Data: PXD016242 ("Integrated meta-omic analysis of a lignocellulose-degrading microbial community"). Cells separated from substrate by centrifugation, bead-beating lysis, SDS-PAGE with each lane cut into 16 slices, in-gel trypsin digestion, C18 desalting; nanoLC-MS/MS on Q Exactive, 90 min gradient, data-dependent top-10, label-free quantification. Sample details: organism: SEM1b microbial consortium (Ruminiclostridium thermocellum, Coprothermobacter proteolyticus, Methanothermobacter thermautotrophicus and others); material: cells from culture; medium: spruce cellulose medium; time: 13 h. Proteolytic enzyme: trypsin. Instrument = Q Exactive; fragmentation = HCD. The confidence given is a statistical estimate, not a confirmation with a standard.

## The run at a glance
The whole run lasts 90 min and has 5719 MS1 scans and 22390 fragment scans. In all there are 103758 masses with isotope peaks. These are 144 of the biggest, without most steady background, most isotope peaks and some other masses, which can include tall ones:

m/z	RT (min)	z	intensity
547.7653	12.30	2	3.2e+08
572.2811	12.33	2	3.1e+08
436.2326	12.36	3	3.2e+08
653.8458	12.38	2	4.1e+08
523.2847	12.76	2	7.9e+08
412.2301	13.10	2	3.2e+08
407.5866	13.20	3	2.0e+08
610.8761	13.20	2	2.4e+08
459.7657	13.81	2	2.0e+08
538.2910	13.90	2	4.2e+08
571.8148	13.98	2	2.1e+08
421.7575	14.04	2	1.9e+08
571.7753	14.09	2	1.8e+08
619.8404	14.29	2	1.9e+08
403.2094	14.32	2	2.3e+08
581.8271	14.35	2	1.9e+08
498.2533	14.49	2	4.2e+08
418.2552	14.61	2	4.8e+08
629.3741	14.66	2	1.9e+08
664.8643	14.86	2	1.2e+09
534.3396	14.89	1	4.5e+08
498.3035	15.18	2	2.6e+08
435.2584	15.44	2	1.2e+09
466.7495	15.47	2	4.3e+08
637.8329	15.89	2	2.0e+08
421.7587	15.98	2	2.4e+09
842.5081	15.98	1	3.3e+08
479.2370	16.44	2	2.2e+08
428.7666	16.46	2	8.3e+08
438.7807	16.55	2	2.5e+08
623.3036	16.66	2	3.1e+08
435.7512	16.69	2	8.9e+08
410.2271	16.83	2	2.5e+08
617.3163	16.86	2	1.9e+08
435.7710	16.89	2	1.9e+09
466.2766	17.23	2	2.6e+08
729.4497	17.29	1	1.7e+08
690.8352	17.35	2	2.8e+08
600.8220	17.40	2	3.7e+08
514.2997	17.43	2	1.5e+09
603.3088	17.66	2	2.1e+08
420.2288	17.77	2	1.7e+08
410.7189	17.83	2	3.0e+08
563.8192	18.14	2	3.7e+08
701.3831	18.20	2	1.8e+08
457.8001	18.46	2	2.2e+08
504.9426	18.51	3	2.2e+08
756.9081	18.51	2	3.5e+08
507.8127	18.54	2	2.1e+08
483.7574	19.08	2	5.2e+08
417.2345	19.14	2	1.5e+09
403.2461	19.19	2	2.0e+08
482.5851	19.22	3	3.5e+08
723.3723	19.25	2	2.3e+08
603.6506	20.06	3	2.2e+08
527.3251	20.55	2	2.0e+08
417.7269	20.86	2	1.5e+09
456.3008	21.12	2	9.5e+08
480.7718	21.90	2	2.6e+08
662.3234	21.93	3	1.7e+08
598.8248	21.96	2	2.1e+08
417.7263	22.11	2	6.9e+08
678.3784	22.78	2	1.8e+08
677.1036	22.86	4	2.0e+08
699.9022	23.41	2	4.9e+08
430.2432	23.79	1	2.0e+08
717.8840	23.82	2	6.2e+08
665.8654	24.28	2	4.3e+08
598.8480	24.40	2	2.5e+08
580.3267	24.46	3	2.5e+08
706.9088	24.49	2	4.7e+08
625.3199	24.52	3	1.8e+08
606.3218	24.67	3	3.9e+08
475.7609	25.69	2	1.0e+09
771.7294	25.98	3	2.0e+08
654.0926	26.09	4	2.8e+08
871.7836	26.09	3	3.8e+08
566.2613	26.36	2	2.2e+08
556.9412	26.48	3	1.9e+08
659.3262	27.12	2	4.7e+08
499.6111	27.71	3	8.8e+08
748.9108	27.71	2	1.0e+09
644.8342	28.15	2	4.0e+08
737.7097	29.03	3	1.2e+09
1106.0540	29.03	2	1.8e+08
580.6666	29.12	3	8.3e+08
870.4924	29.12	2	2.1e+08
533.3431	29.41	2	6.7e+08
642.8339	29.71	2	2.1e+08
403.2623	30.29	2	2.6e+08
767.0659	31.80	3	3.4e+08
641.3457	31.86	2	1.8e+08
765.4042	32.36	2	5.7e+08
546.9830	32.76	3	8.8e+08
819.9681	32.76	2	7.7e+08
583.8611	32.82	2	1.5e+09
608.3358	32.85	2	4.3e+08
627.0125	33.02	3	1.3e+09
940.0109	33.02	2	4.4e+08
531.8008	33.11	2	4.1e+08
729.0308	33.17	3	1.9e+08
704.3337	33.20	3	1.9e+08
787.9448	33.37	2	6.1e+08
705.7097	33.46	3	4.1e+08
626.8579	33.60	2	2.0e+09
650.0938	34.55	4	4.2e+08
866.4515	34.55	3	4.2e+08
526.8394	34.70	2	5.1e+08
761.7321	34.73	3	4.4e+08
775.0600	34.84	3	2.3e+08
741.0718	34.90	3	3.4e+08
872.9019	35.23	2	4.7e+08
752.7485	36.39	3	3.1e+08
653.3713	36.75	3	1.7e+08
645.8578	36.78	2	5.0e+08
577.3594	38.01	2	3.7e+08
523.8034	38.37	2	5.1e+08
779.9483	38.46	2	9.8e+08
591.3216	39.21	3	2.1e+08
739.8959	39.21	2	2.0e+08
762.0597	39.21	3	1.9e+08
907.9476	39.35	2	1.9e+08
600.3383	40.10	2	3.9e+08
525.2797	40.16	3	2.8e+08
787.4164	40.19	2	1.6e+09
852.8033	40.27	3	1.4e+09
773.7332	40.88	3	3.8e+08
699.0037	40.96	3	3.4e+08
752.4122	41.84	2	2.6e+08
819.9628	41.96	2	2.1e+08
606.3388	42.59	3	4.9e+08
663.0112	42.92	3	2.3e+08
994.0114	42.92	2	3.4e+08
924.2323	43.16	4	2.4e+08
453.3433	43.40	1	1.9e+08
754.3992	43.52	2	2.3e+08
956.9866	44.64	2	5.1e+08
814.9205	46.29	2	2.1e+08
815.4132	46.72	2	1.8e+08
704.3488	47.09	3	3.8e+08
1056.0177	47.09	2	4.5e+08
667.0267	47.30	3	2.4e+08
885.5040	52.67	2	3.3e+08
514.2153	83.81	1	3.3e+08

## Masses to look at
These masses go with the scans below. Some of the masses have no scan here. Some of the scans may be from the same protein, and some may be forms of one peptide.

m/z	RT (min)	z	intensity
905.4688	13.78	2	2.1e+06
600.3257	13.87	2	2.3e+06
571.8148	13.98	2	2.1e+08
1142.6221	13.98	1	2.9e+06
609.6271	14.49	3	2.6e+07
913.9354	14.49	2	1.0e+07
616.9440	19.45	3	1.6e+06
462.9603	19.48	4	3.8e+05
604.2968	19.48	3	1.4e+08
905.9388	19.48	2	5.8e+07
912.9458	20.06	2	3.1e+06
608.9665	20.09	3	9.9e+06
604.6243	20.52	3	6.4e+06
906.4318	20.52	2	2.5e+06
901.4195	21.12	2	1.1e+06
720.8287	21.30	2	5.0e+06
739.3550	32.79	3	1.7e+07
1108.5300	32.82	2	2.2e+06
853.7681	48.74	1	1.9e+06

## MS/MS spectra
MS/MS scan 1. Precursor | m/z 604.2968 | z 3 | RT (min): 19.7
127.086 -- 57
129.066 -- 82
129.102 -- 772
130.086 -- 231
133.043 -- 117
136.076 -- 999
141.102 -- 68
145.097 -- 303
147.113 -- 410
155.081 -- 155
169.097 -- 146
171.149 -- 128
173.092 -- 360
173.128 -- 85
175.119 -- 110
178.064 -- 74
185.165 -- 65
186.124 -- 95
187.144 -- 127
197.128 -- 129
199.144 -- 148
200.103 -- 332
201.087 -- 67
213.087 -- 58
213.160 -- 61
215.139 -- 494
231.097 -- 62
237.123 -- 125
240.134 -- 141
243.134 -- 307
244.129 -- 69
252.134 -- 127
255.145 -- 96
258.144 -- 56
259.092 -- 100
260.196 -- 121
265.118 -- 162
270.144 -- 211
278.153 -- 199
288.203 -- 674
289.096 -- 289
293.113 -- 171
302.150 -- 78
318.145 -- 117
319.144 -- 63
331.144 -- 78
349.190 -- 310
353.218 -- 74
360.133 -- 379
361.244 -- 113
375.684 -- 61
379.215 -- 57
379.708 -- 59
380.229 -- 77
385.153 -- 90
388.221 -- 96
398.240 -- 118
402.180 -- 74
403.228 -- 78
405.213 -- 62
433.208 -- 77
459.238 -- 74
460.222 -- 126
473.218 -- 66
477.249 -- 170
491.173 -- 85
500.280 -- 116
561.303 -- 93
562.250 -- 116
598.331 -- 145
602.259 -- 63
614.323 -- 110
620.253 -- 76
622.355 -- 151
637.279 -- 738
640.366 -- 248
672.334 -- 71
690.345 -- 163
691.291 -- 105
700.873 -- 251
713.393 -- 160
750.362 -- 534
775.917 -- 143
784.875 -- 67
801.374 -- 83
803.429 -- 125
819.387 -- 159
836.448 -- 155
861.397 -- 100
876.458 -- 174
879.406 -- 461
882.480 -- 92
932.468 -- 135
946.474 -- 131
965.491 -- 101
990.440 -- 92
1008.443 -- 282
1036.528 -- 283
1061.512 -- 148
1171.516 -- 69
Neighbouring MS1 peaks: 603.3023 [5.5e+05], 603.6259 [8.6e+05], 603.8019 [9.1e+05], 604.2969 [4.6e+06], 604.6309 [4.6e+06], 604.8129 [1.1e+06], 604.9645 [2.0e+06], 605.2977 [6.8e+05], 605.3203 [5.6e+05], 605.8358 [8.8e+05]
What each peak is: Y immonium (136.076), y1-H2O (129.102), y5 (637.279), y6 (750.362), a2 (215.139), y7 (879.406), y1 (147.113), int(C(+57.02)QA) (360.133), y3 (349.190), b2 (243.134), y8 (1008.443), b6 (640.366), y1-NH3 (130.086), int(PAT) (270.144), y2 (278.153), y4 (477.249), b6-H2O (622.355), b9 (1061.512), b8 (932.468), int(PAT-H2O) (252.134), y4-NH3 (460.222), b7 (803.429), int(KPAT) (398.240), C(cam) immonium (133.043), int(PATYE) (562.250), int(PATYEE) (691.291), y7-H2O (861.397), y8-H2O (990.440), int(C(+57.02)QAM) (491.173), int(QAM) (331.144), int(PATY) (433.208), y5-NH3 (620.253), y4-H2O (459.238), int(IC(+57.02)Q) (402.180), b3-H2O (353.218), y9 (1171.516), y13++ (784.875), int(IC(+57.02)QA) (473.218), y5++ (319.144), y6++ (375.684)
Likeliest peptide: LEKPATYEEIC(+57.02)QAMK
How sure: 99%
Alternative assignments: none

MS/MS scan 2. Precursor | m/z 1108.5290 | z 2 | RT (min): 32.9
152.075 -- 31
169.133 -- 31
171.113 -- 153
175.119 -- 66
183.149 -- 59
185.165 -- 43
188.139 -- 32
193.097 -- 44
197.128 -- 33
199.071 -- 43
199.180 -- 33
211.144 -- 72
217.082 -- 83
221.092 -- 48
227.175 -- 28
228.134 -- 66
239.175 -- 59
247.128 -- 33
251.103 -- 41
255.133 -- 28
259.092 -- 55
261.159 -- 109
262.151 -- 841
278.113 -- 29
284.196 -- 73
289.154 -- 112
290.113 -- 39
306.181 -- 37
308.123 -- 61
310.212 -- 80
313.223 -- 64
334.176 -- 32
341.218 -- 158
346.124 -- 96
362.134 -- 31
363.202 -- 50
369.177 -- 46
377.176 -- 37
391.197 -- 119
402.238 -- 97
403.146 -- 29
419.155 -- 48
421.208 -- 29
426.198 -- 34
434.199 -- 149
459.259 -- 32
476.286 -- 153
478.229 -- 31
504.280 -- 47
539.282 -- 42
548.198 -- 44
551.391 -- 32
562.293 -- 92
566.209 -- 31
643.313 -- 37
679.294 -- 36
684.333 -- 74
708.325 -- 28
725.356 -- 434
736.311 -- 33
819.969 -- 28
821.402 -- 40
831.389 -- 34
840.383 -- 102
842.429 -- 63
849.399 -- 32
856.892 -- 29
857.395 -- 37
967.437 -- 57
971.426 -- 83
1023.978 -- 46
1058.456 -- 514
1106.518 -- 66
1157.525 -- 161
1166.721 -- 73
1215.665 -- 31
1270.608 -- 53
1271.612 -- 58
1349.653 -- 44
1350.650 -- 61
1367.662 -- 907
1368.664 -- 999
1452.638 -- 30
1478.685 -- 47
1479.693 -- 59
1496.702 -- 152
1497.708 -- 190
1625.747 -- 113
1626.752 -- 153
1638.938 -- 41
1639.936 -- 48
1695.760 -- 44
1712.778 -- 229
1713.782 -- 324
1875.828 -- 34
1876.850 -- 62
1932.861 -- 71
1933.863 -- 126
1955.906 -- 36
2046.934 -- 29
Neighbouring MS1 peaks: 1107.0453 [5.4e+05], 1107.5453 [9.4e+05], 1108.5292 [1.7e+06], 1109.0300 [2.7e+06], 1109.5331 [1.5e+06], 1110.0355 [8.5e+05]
What each peak is: y12 isotope (1368.664), y12 (1367.662), y2 (262.151), y15 isotope (1713.782), y15 (1712.778), b4 (341.218), b2 (171.113), a5 (476.286), y4 (434.199), y17 isotope (1933.863), int(TED) (346.124), y12++ (684.333), b3 (284.196), y17 (1932.861), y1 (175.119), a4 (313.223), b13 (1350.650), b5 (504.280), a8 (821.402), y15++ isotope (857.395), y3 (377.176), y16 (1875.828), b8-H2O (831.389), int(LGY) (334.176), b8 (849.399), y15++ (856.892)
Likeliest peptide: GILGYTEDEVVSSD(+57.02)FIGDSR
How sure: 35%
Alternative assignments: GILGYTEDE(+57.02)VVSSDFIGDSR (confidence 25%); GILGYTDEEVVSSD(+57.02)FIGDSR (confidence 5%); something unlisted (confidence 35%)

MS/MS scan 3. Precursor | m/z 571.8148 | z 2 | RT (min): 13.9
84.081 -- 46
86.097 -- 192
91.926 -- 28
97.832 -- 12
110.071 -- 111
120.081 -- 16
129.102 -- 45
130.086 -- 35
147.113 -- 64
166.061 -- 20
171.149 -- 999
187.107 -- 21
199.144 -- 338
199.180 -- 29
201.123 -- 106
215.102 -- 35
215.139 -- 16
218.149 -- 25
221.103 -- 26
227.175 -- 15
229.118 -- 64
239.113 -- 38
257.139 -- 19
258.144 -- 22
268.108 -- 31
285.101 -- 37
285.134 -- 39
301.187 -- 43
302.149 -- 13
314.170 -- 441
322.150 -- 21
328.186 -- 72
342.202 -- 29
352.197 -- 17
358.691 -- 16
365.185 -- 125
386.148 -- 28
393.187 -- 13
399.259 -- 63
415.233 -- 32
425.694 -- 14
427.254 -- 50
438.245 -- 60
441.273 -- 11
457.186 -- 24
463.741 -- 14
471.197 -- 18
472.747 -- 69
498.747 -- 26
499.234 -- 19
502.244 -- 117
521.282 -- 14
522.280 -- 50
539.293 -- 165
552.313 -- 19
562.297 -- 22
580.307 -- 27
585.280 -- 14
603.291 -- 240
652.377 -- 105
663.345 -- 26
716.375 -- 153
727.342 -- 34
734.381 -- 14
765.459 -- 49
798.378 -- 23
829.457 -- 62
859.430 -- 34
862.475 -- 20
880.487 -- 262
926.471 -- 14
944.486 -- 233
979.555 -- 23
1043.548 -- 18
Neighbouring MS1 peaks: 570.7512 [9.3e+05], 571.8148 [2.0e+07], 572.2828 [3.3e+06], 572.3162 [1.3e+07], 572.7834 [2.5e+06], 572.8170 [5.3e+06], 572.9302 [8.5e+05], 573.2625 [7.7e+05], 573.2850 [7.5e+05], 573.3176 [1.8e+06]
What each peak is: a2 (171.149), b3 (314.170), b2 (199.144), y8-CH4SO (880.487), y5 (603.291), y8 (944.486), L/I immonium (86.097), y5-CH4SO (539.293), y6 (716.375), y3 (365.185), y4 (502.244), H immonium (110.071), y2-NH3 (201.123), y6-CH4SO (652.377), int(VDL) (328.186), y8++ (472.747), y1 (147.113), int(DL) (229.118), a4 (399.259), y7 (829.457), y4-CH4SO (438.245), b4 (427.254), y9++ (522.280), y7-CH4SO (765.459), K-NH3 immonium (84.081), y1-H2O (129.102), y3-CH4SO (301.187), int(TH) (239.113), int(HM(+15.99)) (285.101), int(VD) (215.102), y1-NH3 (130.086), y7++ (415.233), int(DLI) (342.202), int(LI-CO) (199.180), int(THM(+15.99)) (386.148), int(TH-H2O) (221.103), y2 (218.149), int(THM(+15.99)A) (457.186), y9-CH4SO (979.555), int(VD-CO) (187.107), int(ITHM(+15.99)) (499.234), y9 (1043.548), int(ITH) (352.197), int(IT) (215.139), y6++ (358.691), int(LI) (227.175), y8-H2O (926.471), y8-H2O++ (463.741), y5-H2O (585.280), y5++ (302.149), int(VDLI) (441.273)
Likeliest peptide: VVDLITHM(+15.99)AK
How sure: 99%
Alternative assignments: none

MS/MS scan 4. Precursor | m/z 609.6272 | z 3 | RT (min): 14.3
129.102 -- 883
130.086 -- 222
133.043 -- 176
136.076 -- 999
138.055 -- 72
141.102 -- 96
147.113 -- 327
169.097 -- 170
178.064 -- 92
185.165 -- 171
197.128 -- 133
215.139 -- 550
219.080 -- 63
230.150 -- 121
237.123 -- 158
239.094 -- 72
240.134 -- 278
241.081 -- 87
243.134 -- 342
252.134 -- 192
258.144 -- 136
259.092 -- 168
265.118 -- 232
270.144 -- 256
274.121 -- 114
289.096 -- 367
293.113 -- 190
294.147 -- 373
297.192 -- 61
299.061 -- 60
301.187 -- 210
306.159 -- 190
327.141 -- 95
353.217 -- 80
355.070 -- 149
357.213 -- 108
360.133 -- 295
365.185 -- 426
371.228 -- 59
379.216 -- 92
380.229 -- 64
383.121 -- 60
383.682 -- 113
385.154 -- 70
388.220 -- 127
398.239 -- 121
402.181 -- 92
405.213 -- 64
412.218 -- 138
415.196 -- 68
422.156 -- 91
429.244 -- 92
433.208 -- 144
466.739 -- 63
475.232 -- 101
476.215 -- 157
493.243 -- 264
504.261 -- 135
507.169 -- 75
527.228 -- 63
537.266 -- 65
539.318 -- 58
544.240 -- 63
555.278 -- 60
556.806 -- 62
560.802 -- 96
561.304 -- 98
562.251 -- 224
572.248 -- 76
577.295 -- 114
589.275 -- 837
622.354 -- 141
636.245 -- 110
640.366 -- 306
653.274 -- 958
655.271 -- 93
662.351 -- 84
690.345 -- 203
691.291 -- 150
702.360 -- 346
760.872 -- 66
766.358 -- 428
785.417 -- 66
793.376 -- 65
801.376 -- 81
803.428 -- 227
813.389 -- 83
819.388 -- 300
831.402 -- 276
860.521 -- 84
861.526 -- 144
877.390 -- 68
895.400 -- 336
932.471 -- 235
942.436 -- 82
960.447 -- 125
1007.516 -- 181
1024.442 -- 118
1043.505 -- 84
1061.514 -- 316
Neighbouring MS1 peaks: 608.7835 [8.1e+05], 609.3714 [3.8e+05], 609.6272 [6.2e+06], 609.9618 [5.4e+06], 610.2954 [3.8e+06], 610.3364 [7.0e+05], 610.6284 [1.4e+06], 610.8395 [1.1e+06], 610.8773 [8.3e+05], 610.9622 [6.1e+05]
Against scan 1, this peptide measures about 15.99 Da heavier. Shared peaks include that scan's b2, b6, b7, b8, b9 and y1. Moved by the same mass, divided by the ion's charge: that scan's y2 to 294.147, y3 to 365.185, y4 to 493.243, y5 to 653.274, y5++ to 327.141.
What each peak is: Y immonium (136.076), y5 (653.274), y1-H2O (129.102), y5-CH4SO (589.275), a2 (215.139), y6 (766.358), y3 (365.185), y2 (294.147), int(C(+57.02)Q) (289.096), y6-CH4SO (702.360), b2 (243.134), y7 (895.400), y1 (147.113), b9 (1061.514), b6 (640.366), int(C(+57.02)QA) (360.133), int(EK-H2O) (240.134), y7-CH4SO (831.402), y4 (493.243), int(PAT) (270.144), b8 (932.471), int(TY) (265.118), b7 (803.428), int(PATYE) (562.251), y1-NH3 (130.086), y3-CH4SO (301.187), int(PAT-H2O) (252.134), int(YE) (293.113), C(cam) immonium (133.043), int(PA) (169.097), int(EE) (259.092), int(TY-CO) (237.123), y4-NH3 (476.215), int(PATYEE) (691.291), int(PATY) (433.208), b6-H2O (622.354), int(EK) (258.144), y8-CH4SO (960.447), int(KPAT) (398.239), y2-CH4SO (230.150), y8 (1024.442), int(IC(+57.02)) (274.121), y6++ (383.682), y5-NH3 (636.245), y4-H2O (475.232), int(PA-CO) (141.102), y5++ (327.141), y4-CH4SO (429.244), int(IC(+57.02)Q) (402.181), int(YEE) (422.156), int(EE-H2O) (241.081), b9-H2O (1043.505), b3-H2O (353.217), int(C(+57.02)QAM(+15.99)) (507.169), y7-H2O (877.390), b7-H2O (785.417), int(AM(+15.99)) (219.080), b8++ (466.739), int(KPA) (297.192), b3 (371.228), b5 (539.318)
Likeliest peptide: LEKPATYEEIC(+57.02)QAM(+15.99)K
How sure: 99%
Alternative assignments: none

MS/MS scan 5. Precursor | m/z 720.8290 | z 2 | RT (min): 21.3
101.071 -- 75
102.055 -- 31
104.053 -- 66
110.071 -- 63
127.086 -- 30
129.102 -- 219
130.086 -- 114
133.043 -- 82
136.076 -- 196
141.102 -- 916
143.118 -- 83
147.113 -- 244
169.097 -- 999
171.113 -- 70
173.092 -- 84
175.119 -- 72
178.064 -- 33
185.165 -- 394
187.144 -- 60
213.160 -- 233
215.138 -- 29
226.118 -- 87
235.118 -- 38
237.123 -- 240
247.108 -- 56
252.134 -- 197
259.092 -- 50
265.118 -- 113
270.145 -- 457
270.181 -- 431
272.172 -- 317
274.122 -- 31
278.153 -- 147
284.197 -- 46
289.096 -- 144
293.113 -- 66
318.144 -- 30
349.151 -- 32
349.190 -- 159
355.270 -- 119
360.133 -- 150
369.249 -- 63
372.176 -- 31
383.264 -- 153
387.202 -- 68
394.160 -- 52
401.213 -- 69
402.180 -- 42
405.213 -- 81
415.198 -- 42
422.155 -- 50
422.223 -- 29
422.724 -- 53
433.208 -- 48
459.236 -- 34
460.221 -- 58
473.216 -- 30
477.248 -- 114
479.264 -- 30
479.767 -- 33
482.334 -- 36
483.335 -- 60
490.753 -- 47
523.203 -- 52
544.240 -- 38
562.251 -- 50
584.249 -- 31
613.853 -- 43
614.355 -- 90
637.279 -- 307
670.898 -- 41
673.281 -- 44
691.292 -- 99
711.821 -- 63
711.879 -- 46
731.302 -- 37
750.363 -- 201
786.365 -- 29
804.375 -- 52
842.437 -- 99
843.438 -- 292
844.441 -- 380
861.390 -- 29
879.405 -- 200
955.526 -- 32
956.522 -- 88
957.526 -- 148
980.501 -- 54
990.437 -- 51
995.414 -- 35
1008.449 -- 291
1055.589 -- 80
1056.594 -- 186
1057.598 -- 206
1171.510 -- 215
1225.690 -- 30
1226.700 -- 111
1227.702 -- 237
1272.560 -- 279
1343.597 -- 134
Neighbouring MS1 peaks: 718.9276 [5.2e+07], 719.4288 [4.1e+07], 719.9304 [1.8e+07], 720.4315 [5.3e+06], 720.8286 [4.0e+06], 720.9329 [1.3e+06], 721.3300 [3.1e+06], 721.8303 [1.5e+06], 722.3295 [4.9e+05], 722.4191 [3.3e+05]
Relative to scan 1, this peptide measures about 370.23 Da lighter. Recurring here: that scan's y2, y3, y4, y5, y6, y7, y8 and y9. Moved by the same mass: that scan's b6 to 270.145 (b3 here), b7 to 433.208 (b4 here), b8 to 562.251 (b5 here), b9 to 691.292 (b6 here).
What each peak is: b2 (169.097), a2 (141.102), b3 (270.145), y5 (637.279), y8 (1008.449), y10 (1272.560), y1 (147.113), int(TY-CO) (237.123), y1-H2O (129.102), y9 (1171.510), y6 (750.363), y7 (879.405), b3-H2O (252.134), Y immonium (136.076), y3 (349.190), int(C(+57.02)QA) (360.133), y2 (278.153), int(C(+57.02)Q) (289.096), y11 (1343.597), y1-NH3 (130.086), y4 (477.248), int(TY) (265.118), b6 (691.292), int(AT) (173.092), C(cam) immonium (133.043), a4 (405.213), Q immonium (101.071), int(YE) (293.113), M immonium (104.053), prec-H2O++ (711.821), y4-NH3 (460.221), int(TY-H2O) (247.108), b7 (804.375), int(TYE) (394.160), int(TYEE) (523.203), y8-H2O (990.437), int(EE) (259.092), int(YEE) (422.155), b5 (562.251), b4 (433.208), b6-H2O (673.281), b4-H2O (415.198), int(IC(+57.02)Q) (402.180), b5-H2O (544.240), y4-H2O (459.236), int(EEI) (372.176), int(IC(+57.02)) (274.122), E immonium (102.055), int(IC(+57.02)QA) (473.216), y7-H2O (861.390), b7-H2O (786.365)
Likeliest peptide: PATYEEIC(+57.02)QAMK
How sure: 99%
Alternative assignments: none

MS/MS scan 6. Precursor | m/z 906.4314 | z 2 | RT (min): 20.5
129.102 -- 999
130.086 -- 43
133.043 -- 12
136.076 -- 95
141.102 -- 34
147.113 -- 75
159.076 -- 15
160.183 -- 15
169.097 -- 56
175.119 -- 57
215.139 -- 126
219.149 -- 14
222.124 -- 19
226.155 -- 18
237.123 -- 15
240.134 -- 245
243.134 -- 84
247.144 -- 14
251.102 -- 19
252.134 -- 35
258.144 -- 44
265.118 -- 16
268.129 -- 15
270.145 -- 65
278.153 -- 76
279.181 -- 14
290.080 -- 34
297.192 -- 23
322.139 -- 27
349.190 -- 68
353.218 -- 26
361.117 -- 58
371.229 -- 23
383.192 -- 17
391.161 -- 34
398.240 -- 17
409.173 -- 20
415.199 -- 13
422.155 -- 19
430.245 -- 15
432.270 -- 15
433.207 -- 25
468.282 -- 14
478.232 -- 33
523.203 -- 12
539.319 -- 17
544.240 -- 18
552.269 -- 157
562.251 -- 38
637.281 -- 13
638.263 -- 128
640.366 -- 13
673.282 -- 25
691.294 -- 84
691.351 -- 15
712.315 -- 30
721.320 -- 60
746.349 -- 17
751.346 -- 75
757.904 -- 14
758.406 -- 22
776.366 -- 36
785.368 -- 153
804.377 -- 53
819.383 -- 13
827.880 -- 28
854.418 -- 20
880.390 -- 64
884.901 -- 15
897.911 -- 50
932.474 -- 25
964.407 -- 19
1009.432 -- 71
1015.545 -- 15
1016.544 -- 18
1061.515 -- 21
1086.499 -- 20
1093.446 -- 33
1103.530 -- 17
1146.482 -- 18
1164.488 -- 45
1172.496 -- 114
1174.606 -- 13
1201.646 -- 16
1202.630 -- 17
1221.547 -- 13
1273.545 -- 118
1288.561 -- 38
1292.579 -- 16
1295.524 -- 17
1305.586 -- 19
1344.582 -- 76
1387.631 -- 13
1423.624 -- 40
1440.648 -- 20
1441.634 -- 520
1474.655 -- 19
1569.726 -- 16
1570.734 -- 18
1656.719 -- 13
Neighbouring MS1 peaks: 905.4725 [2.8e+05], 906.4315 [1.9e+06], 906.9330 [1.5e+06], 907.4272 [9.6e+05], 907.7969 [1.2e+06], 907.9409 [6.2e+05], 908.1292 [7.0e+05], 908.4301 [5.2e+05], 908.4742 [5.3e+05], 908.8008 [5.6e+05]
Against scan 1, the neutral mass is about 0.98 Da heavier. The peaks in common include that scan's b2, b6, b8, b9, y1, y2 and y3. Shifted by that mass: scan 1's y4 to 478.232, y5 to 638.263, y6 to 751.346, y7 to 880.390, y8 to 1009.432.
What each peak is: y1-H2O (129.102), y12 (1441.634), int(EK-H2O) (240.134), y13++ (785.368), y5 (638.263), a2 (215.139), y10 (1273.545), y9 (1172.496), Y immonium (136.076), b2 (243.134), int(PATYEE) (691.294), y2 (278.153), y11 (1344.582), y1 (147.113), y6 (751.346), y8 (1009.432), y3 (349.190), int(PAT) (270.145), y7 (880.390), y12++ (721.320), int(C(+57.02)Q(+0.98)A) (361.117), int(PA) (169.097), prec-NH3++ (897.911), int(EK) (258.144), y1-NH3 (130.086), y12-H2O (1423.624), int(PATYE) (562.251), y13-H2O++ (776.366), int(PAT-H2O) (252.134), int(C(+57.02)Q(+0.98)) (290.080), int(PA-CO) (141.102), y4 (478.232), y12-H2O++ (712.315), b3-H2O (353.218), int(PATY) (433.207), b8 (932.474), int(KPA) (297.192), b3 (371.229), b9 (1061.515), int(YEE) (422.155), int(KP) (226.155), y13 isotope (1570.734), int(KPAT) (398.240), b5 (539.319), y13 (1569.726), int(TY) (265.118), int(TY-CO) (237.123), b4 (468.282), b10 (1174.606), b6 (640.366), y10++ (637.281), C(cam) immonium (133.043), int(TYEE) (523.203)
Likeliest peptide: LEKPATYEEIC(+57.02)Q(+0.98)AMK
How sure: 99%
Alternative assignments: none

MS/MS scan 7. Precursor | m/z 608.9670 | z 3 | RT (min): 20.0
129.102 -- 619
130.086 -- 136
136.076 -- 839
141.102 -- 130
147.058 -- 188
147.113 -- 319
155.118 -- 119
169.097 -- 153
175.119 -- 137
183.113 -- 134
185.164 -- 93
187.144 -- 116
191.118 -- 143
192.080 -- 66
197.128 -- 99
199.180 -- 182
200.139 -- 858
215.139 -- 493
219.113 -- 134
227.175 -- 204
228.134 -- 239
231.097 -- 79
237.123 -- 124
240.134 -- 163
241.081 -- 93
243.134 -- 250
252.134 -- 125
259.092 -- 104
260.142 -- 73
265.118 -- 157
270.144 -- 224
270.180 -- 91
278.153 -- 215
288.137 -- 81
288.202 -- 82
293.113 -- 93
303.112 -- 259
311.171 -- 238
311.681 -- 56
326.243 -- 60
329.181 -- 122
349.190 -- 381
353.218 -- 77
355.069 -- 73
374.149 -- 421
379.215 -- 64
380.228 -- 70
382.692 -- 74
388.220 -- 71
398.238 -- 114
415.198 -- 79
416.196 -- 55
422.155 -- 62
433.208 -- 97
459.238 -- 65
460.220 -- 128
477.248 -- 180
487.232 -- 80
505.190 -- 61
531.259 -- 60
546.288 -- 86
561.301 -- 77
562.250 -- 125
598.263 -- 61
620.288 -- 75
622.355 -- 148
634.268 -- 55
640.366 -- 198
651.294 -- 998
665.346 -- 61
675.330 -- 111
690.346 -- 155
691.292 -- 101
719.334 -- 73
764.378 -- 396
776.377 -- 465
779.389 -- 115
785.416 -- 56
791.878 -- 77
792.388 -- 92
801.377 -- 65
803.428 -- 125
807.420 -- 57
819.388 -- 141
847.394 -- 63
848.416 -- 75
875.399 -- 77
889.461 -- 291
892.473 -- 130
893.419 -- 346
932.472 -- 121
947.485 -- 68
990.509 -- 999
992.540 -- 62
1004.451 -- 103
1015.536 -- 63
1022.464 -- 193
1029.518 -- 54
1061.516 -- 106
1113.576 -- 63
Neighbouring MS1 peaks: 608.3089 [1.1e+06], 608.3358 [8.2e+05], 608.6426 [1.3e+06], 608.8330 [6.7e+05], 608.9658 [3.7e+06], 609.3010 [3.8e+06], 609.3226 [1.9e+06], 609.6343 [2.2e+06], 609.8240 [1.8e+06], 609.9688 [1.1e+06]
Compared with scan 1, the neutral mass is about 14.01 Da heavier. Recurring here: that scan's b6, b7, b8, b9, y1, y2, y3 and y4. Shifted by that mass, divided by the ion's charge: scan 1's y5 to 651.294, y6 to 764.378, y6++ to 382.692, y7 to 893.419, y8 to 1022.464.
What each peak is: y5 (651.294), Y immonium (136.076), y1-H2O (129.102), a2 (215.139), int(C(+71.04)QA) (374.149), y6 (764.378), y3 (349.190), y7 (893.419), y1 (147.113), b2 (243.134), int(PAT) (270.144), y2 (278.153), b6 (640.366), y8 (1022.464), y4 (477.248), b6-H2O (622.355), y1-NH3 (130.086), y4-NH3 (460.220), int(PATYE) (562.250), b7 (803.428), int(PAT-H2O) (252.134), b8 (932.472), int(KPAT) (398.238), b9 (1061.516), y8-H2O (1004.451), int(PATYEE) (691.292), int(PATY) (433.208), int(IC(+71.04)QA) (487.232), y13++ (791.878), b3-H2O (353.218), y6++ (382.692), y2-H2O (260.142), y4-H2O (459.238), y14-H2O++ (847.394), int(YEE) (422.155), int(C(+71.04)QAM) (505.190), b9++ (531.259), b7-H2O (785.416), b6-H2O++ (311.681), int(IC(+71.04)Q) (416.196), y5-NH3 (634.268)
Likeliest peptide: LEKPATYEEIC(+71.04)QAMK
How sure: 90%
Alternative assignments: none

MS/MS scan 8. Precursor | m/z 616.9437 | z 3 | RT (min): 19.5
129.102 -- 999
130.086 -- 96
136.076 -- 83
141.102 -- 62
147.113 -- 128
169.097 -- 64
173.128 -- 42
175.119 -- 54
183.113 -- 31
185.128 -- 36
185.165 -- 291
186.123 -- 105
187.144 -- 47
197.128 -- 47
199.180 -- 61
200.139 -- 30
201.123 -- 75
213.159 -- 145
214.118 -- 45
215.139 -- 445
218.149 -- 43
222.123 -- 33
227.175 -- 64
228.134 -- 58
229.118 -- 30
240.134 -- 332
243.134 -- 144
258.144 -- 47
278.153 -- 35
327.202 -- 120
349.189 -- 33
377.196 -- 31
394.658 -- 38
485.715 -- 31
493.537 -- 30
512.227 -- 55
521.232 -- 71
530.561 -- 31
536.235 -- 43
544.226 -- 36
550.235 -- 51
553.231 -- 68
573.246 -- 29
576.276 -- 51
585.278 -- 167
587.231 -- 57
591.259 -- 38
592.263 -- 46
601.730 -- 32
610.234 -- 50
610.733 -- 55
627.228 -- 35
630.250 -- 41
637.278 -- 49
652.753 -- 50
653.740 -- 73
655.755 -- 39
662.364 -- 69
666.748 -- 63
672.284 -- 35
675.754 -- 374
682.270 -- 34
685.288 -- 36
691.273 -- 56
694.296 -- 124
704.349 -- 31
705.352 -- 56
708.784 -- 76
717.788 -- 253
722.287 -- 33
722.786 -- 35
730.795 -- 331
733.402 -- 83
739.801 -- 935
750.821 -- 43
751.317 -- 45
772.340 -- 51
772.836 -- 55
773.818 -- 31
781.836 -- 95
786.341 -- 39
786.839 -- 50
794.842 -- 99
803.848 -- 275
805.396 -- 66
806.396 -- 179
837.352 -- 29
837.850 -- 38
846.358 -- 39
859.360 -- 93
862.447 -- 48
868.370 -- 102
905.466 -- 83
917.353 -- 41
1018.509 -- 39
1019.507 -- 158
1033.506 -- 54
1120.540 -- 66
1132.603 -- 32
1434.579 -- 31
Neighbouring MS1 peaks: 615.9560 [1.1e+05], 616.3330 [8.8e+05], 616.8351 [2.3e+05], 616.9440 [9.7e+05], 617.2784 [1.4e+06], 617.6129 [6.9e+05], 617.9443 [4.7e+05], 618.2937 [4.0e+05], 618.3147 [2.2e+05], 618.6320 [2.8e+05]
Relative to scan 1, this peptide measures about 37.94 Da heavier. Shared peaks include scan 1's b2, y1, y2, y3 and y5. Moved by the same mass, divided by the ion's charge: that scan's y7 to 917.353, y13++ to 803.848.
What each peak is: y1-H2O (129.102), y12++ (739.801), a2 (215.139), y12-H2O++ (730.795), y13++ (803.848), b2 (243.134), y1 (147.113), y14++ (868.370), y13-H2O++ (794.842), y1-NH3 (130.086), y14-H2O++ (859.360), Y immonium (136.076), y11++ (691.273), b9++ (550.235), b13++ isotope (786.839), y5 (637.278), b12++ isotope (751.317), y13+++ (536.235), b12++ (750.821), y7 (917.353), y10++ (655.755), b13++ (786.341), y2 (278.153), y11-H2O++ (682.270), y3 (349.189), y12+++ (493.537)
Likeliest peptide: LEKPATYEEIC(+57.02)QAMK plus a calcium ion in place of two protons (+37.947 Da), site not determined
How sure: 90%
Alternative assignments: none

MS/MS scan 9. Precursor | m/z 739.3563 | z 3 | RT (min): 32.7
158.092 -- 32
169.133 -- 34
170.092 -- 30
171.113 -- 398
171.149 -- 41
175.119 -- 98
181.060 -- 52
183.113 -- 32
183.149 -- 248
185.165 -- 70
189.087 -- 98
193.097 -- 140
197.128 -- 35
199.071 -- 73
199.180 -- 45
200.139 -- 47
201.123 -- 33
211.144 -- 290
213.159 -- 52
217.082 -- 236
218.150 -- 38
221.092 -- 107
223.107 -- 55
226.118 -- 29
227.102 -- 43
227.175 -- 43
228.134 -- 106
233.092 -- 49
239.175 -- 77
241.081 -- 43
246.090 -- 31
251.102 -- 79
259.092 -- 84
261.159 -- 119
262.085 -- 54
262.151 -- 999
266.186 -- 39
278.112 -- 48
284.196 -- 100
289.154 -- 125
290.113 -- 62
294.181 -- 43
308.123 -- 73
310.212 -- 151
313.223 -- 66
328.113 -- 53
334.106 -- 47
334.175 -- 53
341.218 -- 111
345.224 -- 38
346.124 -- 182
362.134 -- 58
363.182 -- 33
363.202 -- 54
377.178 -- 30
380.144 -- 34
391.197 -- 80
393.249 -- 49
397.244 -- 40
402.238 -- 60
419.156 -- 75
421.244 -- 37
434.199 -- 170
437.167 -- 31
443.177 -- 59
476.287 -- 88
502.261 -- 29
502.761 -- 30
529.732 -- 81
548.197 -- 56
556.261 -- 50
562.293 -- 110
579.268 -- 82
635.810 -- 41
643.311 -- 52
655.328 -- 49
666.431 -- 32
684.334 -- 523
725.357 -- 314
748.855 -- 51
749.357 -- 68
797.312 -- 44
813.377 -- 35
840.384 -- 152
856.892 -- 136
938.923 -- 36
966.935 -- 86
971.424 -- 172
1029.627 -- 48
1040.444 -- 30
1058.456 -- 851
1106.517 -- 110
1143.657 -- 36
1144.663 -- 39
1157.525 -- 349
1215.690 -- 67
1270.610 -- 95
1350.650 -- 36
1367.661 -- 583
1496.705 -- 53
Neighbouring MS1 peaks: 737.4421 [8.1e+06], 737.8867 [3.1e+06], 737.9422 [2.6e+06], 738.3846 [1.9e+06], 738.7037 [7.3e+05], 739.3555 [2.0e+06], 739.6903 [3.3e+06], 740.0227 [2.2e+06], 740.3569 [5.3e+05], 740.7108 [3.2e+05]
What each peak is: y2 (262.151), b2 (171.113), int(TED) (346.124), y4 (434.199), b4 (341.218), b3 (284.196), y1 (175.119), a4 (313.223), int(TED-H2O) (328.113), int(LGY) (334.175), b3-H2O (266.186), b13 (1350.650), y1-NH3 (158.092), y3 (377.178)
Likeliest peptide: GILGYTEDEVVSSD(+57.02)FIGDSR
How sure: 15%
Alternative assignments: GILGYTE(+57.02)DEVVSSDFIGDSR (confidence 10%); GILGYTEDE(+57.02)VVSSDFIGDSR (confidence 10%); GILGYTED(+57.02)EVVSSDFIGDSR (confidence 5%); something unlisted (confidence 60%)

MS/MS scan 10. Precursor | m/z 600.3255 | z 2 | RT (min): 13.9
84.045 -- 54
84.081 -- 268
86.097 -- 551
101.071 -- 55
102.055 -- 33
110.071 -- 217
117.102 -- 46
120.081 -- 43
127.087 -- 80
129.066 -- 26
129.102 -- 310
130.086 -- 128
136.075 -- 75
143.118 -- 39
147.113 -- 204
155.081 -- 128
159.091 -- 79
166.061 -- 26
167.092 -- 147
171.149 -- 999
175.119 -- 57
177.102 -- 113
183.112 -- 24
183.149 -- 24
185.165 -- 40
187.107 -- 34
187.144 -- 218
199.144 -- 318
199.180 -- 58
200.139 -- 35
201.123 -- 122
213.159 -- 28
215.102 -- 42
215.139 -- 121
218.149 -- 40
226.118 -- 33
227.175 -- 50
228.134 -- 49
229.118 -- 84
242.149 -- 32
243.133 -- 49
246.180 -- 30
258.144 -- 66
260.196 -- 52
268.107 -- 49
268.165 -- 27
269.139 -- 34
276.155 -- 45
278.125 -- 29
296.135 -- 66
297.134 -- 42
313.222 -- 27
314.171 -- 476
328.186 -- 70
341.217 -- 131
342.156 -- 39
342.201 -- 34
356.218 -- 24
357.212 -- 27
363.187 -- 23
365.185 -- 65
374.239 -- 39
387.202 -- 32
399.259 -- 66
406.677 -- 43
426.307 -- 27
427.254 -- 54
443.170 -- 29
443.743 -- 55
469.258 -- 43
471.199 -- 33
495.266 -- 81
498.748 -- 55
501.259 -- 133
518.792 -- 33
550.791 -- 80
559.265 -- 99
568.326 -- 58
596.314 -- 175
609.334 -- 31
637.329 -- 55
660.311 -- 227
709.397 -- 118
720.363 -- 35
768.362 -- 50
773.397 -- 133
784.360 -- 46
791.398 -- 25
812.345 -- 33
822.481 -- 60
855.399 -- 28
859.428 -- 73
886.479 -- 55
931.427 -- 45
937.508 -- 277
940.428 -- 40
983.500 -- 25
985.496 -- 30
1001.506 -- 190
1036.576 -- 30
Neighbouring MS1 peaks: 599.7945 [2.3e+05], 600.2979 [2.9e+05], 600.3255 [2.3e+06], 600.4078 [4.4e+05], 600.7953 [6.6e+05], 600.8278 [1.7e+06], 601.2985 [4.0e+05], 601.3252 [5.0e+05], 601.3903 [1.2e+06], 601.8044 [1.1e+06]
Compared with scan 3, the neutral mass is about 57.02 Da heavier. The peaks in common include that scan's b2, b3, b4, y1, y2 and y3. Moved by the same mass, divided by the ion's charge: that scan's y4 to 559.265, y5 to 660.311, y6 to 773.397, y6++ to 387.202, y7 to 886.479.
What each peak is: a2 (171.149), L/I immonium (86.097), b3 (314.171), b2 (199.144), y1-H2O (129.102), y8-CH4SO (937.508), K-NH3 immonium (84.081), y5 (660.311), int(IT-CO) (187.144), H immonium (110.071), y1 (147.113), y8 (1001.506), y5-CH4SO (596.314), y6 (773.397), y8++ (501.259), y1-NH3 (130.086), y2-NH3 (201.123), int(IT) (215.139), y6-CH4SO (709.397), y4 (559.265), int(DL) (229.118), y4-CH4SO (495.266), y9++ (550.791), int(VDL) (328.186), int(TH(+57.02)) (296.135), a4 (399.259), y3 (365.185), y7-CH4SO (822.481), int(LI-CO) (199.180), prec-CH4SO++ (568.326), y7 (886.479), y7++ (443.743), b4 (427.254), int(LI) (227.175), y8-CH4SO++ (469.258), int(VD) (215.102), y2 (218.149), y2-H2O (200.139), int(VD-CO) (187.107), int(DLI) (342.201), y9-CH4SO++ (518.792), y6++ (387.202), y9-CH4SO (1036.576), int(TH(+57.02)-H2O) (278.125), int(TH(+57.02)M(+15.99)) (443.170), y8-H2O (983.500)
Likeliest peptide: VVDLITH(+57.02)M(+15.99)AK
How sure: 75%
Alternative assignments: something unlisted (confidence 25%)

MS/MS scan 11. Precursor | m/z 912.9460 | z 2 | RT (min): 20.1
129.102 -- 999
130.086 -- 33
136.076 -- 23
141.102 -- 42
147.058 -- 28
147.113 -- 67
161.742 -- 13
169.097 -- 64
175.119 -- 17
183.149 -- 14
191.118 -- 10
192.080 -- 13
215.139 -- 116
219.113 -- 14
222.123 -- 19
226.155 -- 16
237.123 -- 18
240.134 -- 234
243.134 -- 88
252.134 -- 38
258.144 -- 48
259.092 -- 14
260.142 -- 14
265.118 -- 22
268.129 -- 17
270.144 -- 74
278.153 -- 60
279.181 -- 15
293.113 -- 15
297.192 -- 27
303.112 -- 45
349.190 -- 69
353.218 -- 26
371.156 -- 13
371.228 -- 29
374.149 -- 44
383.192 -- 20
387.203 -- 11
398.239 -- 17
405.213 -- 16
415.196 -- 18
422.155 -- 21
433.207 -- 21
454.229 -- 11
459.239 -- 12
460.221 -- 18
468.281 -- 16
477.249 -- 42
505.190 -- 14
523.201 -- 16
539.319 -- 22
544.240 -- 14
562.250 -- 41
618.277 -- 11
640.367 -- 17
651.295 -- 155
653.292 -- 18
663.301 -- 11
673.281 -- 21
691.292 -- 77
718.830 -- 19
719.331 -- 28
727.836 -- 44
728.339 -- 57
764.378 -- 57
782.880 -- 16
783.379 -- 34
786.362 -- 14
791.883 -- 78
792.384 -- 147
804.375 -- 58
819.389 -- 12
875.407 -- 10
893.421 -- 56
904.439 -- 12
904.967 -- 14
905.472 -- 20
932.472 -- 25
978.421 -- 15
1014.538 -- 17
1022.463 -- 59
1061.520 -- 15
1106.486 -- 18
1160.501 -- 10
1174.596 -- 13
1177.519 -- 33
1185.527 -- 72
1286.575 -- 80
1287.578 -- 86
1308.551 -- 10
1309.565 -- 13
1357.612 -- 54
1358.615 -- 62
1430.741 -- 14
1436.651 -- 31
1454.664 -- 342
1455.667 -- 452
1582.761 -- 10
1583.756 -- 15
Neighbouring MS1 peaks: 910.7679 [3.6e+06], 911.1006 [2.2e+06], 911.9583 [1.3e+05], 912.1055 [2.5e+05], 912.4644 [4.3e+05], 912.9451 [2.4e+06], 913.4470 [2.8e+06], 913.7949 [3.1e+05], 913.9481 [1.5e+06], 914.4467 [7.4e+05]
Same neutral mass as scan 7, in a different charge state and at about the same time. Recurring here: that scan's y2, y3, y4, y5, y6, y7, y8 and y13++.
What each peak is: y1-H2O (129.102), y12 isotope (1455.667), y12 (1454.664), y5 (651.295), y13++ isotope (792.384), a2 (215.139), b2 (243.134), y10 isotope (1287.578), y10 (1286.575), y13++ (791.883), int(PATYEE) (691.292), int(PAT) (270.144), y9 (1185.527), y3 (349.190), y1 (147.113), y11 isotope (1358.615), y2 (278.153), y8 (1022.463), y6 (764.378), y12++ isotope (728.339), y7 (893.421), y11 (1357.612), y12++ (727.836), int(C(+71.04)QA) (374.149), y4 (477.249), int(PATYE) (562.250), int(PAT-H2O) (252.134), y1-NH3 (130.086), y12-H2O (1436.651), b3 (371.228), y12-H2O++ isotope (719.331), int(KPA) (297.192), b3-H2O (353.218), b8 (932.472), Y immonium (136.076), b5 (539.319), int(PATY) (433.207), int(YEE) (422.155), y12-H2O++ (718.830), y4-NH3 (460.221), b6 (640.367), int(KPAT) (398.239), b4 (468.281), int(TYEE) (523.201), y13-H2O++ (782.880), y13 isotope (1583.756), b9 (1061.520), int(C(+71.04)QAM) (505.190), y2-H2O (260.142), b10 (1174.596), y4-H2O (459.239), prec-NH3++ (904.439), y7-H2O (875.407), y13 (1582.761)
Likeliest peptide: LEKPATYEEIC(+71.04)QAMK
How sure: 90%
Alternative assignments: none

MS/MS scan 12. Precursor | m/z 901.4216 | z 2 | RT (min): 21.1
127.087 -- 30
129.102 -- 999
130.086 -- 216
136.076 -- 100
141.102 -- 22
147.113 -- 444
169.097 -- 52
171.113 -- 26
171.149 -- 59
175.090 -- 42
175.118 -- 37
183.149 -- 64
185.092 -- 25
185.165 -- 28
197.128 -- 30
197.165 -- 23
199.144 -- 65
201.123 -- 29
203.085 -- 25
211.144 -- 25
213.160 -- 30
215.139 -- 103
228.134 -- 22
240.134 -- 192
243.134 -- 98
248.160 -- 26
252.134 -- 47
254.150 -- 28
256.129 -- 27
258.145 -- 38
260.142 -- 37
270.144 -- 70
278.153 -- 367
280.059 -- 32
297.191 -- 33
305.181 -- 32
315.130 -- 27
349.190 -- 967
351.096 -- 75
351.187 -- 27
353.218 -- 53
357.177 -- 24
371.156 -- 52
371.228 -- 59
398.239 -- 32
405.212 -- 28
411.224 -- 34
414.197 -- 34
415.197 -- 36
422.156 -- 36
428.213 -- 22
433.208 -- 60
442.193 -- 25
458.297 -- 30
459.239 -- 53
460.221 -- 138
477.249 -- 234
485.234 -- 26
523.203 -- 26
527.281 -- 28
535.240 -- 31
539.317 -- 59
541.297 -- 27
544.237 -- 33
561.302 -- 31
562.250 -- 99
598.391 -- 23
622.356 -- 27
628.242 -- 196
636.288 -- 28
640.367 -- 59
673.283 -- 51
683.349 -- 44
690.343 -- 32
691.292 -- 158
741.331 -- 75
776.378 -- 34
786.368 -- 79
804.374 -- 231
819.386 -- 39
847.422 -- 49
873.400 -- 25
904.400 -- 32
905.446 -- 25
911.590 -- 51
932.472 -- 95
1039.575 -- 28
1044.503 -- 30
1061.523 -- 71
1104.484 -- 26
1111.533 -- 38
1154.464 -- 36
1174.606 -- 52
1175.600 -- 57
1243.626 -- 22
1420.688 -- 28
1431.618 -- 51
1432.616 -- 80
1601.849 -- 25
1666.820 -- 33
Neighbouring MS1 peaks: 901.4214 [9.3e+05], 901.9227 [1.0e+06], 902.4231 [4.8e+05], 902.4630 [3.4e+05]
Against scan 1, the neutral mass is about 9.04 Da lighter. Recurring here: scan 1's b2, b6, b8, b9, y1, y2, y3 and y4. Moved by the same mass: scan 1's y5 to 628.242, y6 to 741.331.
What each peak is: y1-H2O (129.102), y3 (349.190), y1 (147.113), y2 (278.153), y4 (477.249), y1-NH3 (130.086), y5 (628.242), int(EK-H2O) (240.134), int(PATYEE) (691.292), y4-NH3 (460.221), a2 (215.139), Y immonium (136.076), int(PATYE) (562.250), b2 (243.134), b8 (932.472), y12 isotope (1432.616), int(C(+47.98)QA) (351.096), y6 (741.331), b9 (1061.523), int(PAT) (270.144), int(PATY) (433.208), b5 (539.317), b3 (371.228), b6 (640.367), b10 isotope (1175.600), y4-H2O (459.239), b3-H2O (353.218), int(PA) (169.097), b10 (1174.606), y12 (1431.618), int(PAT-H2O) (252.134), int(AM-CO) (175.090), int(EK) (258.145), y2-H2O (260.142), int(YEE) (422.156), int(KPA) (297.191), int(KPAT) (398.239), int(C(+47.98)Q) (280.059), int(YEEI) (535.240), b6-H2O (622.356), int(TYEE) (523.203), int(AM) (203.085), int(PA-CO) (141.102)
Likeliest peptide: LEKPATYEEIC(+47.98)QAMK
How sure: 90%
Alternative assignments: none

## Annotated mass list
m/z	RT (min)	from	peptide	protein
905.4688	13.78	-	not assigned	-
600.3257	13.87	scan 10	VVDLITH(+57.02)M(+15.99)AK (uncertain)	gapA, if the peptide is right
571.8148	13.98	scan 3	VVDLITHM(+15.99)AK	gapA
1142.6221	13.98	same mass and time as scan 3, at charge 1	VVDLITHM(+15.99)AK	gapA
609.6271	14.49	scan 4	LEKPATYEEIC(+57.02)QAM(+15.99)K	gapA
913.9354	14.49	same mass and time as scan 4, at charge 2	LEKPATYEEIC(+57.02)QAM(+15.99)K	gapA
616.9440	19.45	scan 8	LEKPATYEEIC(+57.02)QAMK and a calcium ion in place of two protons (+37.947 Da), position not fixed by the fragments	gapA
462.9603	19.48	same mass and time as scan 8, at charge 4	LEKPATYEEIC(+57.02)QAMK plus a calcium ion in place of two protons (+37.947 Da), site not determined	gapA
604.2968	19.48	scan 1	LEKPATYEEIC(+57.02)QAMK	gapA
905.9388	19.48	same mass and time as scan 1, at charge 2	LEKPATYEEIC(+57.02)QAMK	gapA
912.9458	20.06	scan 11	LEKPATYEEIC(+71.04)QAMK	gapA
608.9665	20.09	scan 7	LEKPATYEEIC(+71.04)QAMK	gapA
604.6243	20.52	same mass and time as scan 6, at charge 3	LEKPATYEEIC(+57.02)Q(+0.98)AMK	gapA
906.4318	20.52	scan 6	LEKPATYEEIC(+57.02)Q(+0.98)AMK	gapA
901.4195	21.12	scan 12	LEKPATYEEIC(+47.98)QAMK	gapA
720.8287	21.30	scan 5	PATYEEIC(+57.02)QAMK	gapA
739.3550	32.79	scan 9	GILGYTEDEVVSSD(+57.02)FIGDSR (only a guess)	gapA, if the peptide is right
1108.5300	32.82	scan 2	GILGYTEDEVVSSD(+57.02)FIGDSR (only a guess)	gapA, if the peptide is right
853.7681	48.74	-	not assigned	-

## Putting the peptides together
- Scans 1, 3, 4, 5, 6, 7, 8, 11 and 12: 3 peptides of Glyceraldehyde-3-phosphate dehydrogenase (gapA, L7VQV2, Thermoclostridium stercorarium). These scans cover residues 248-262 and 323-332 of its 336 residues. Scans 2, 9 and 10 may belong here too.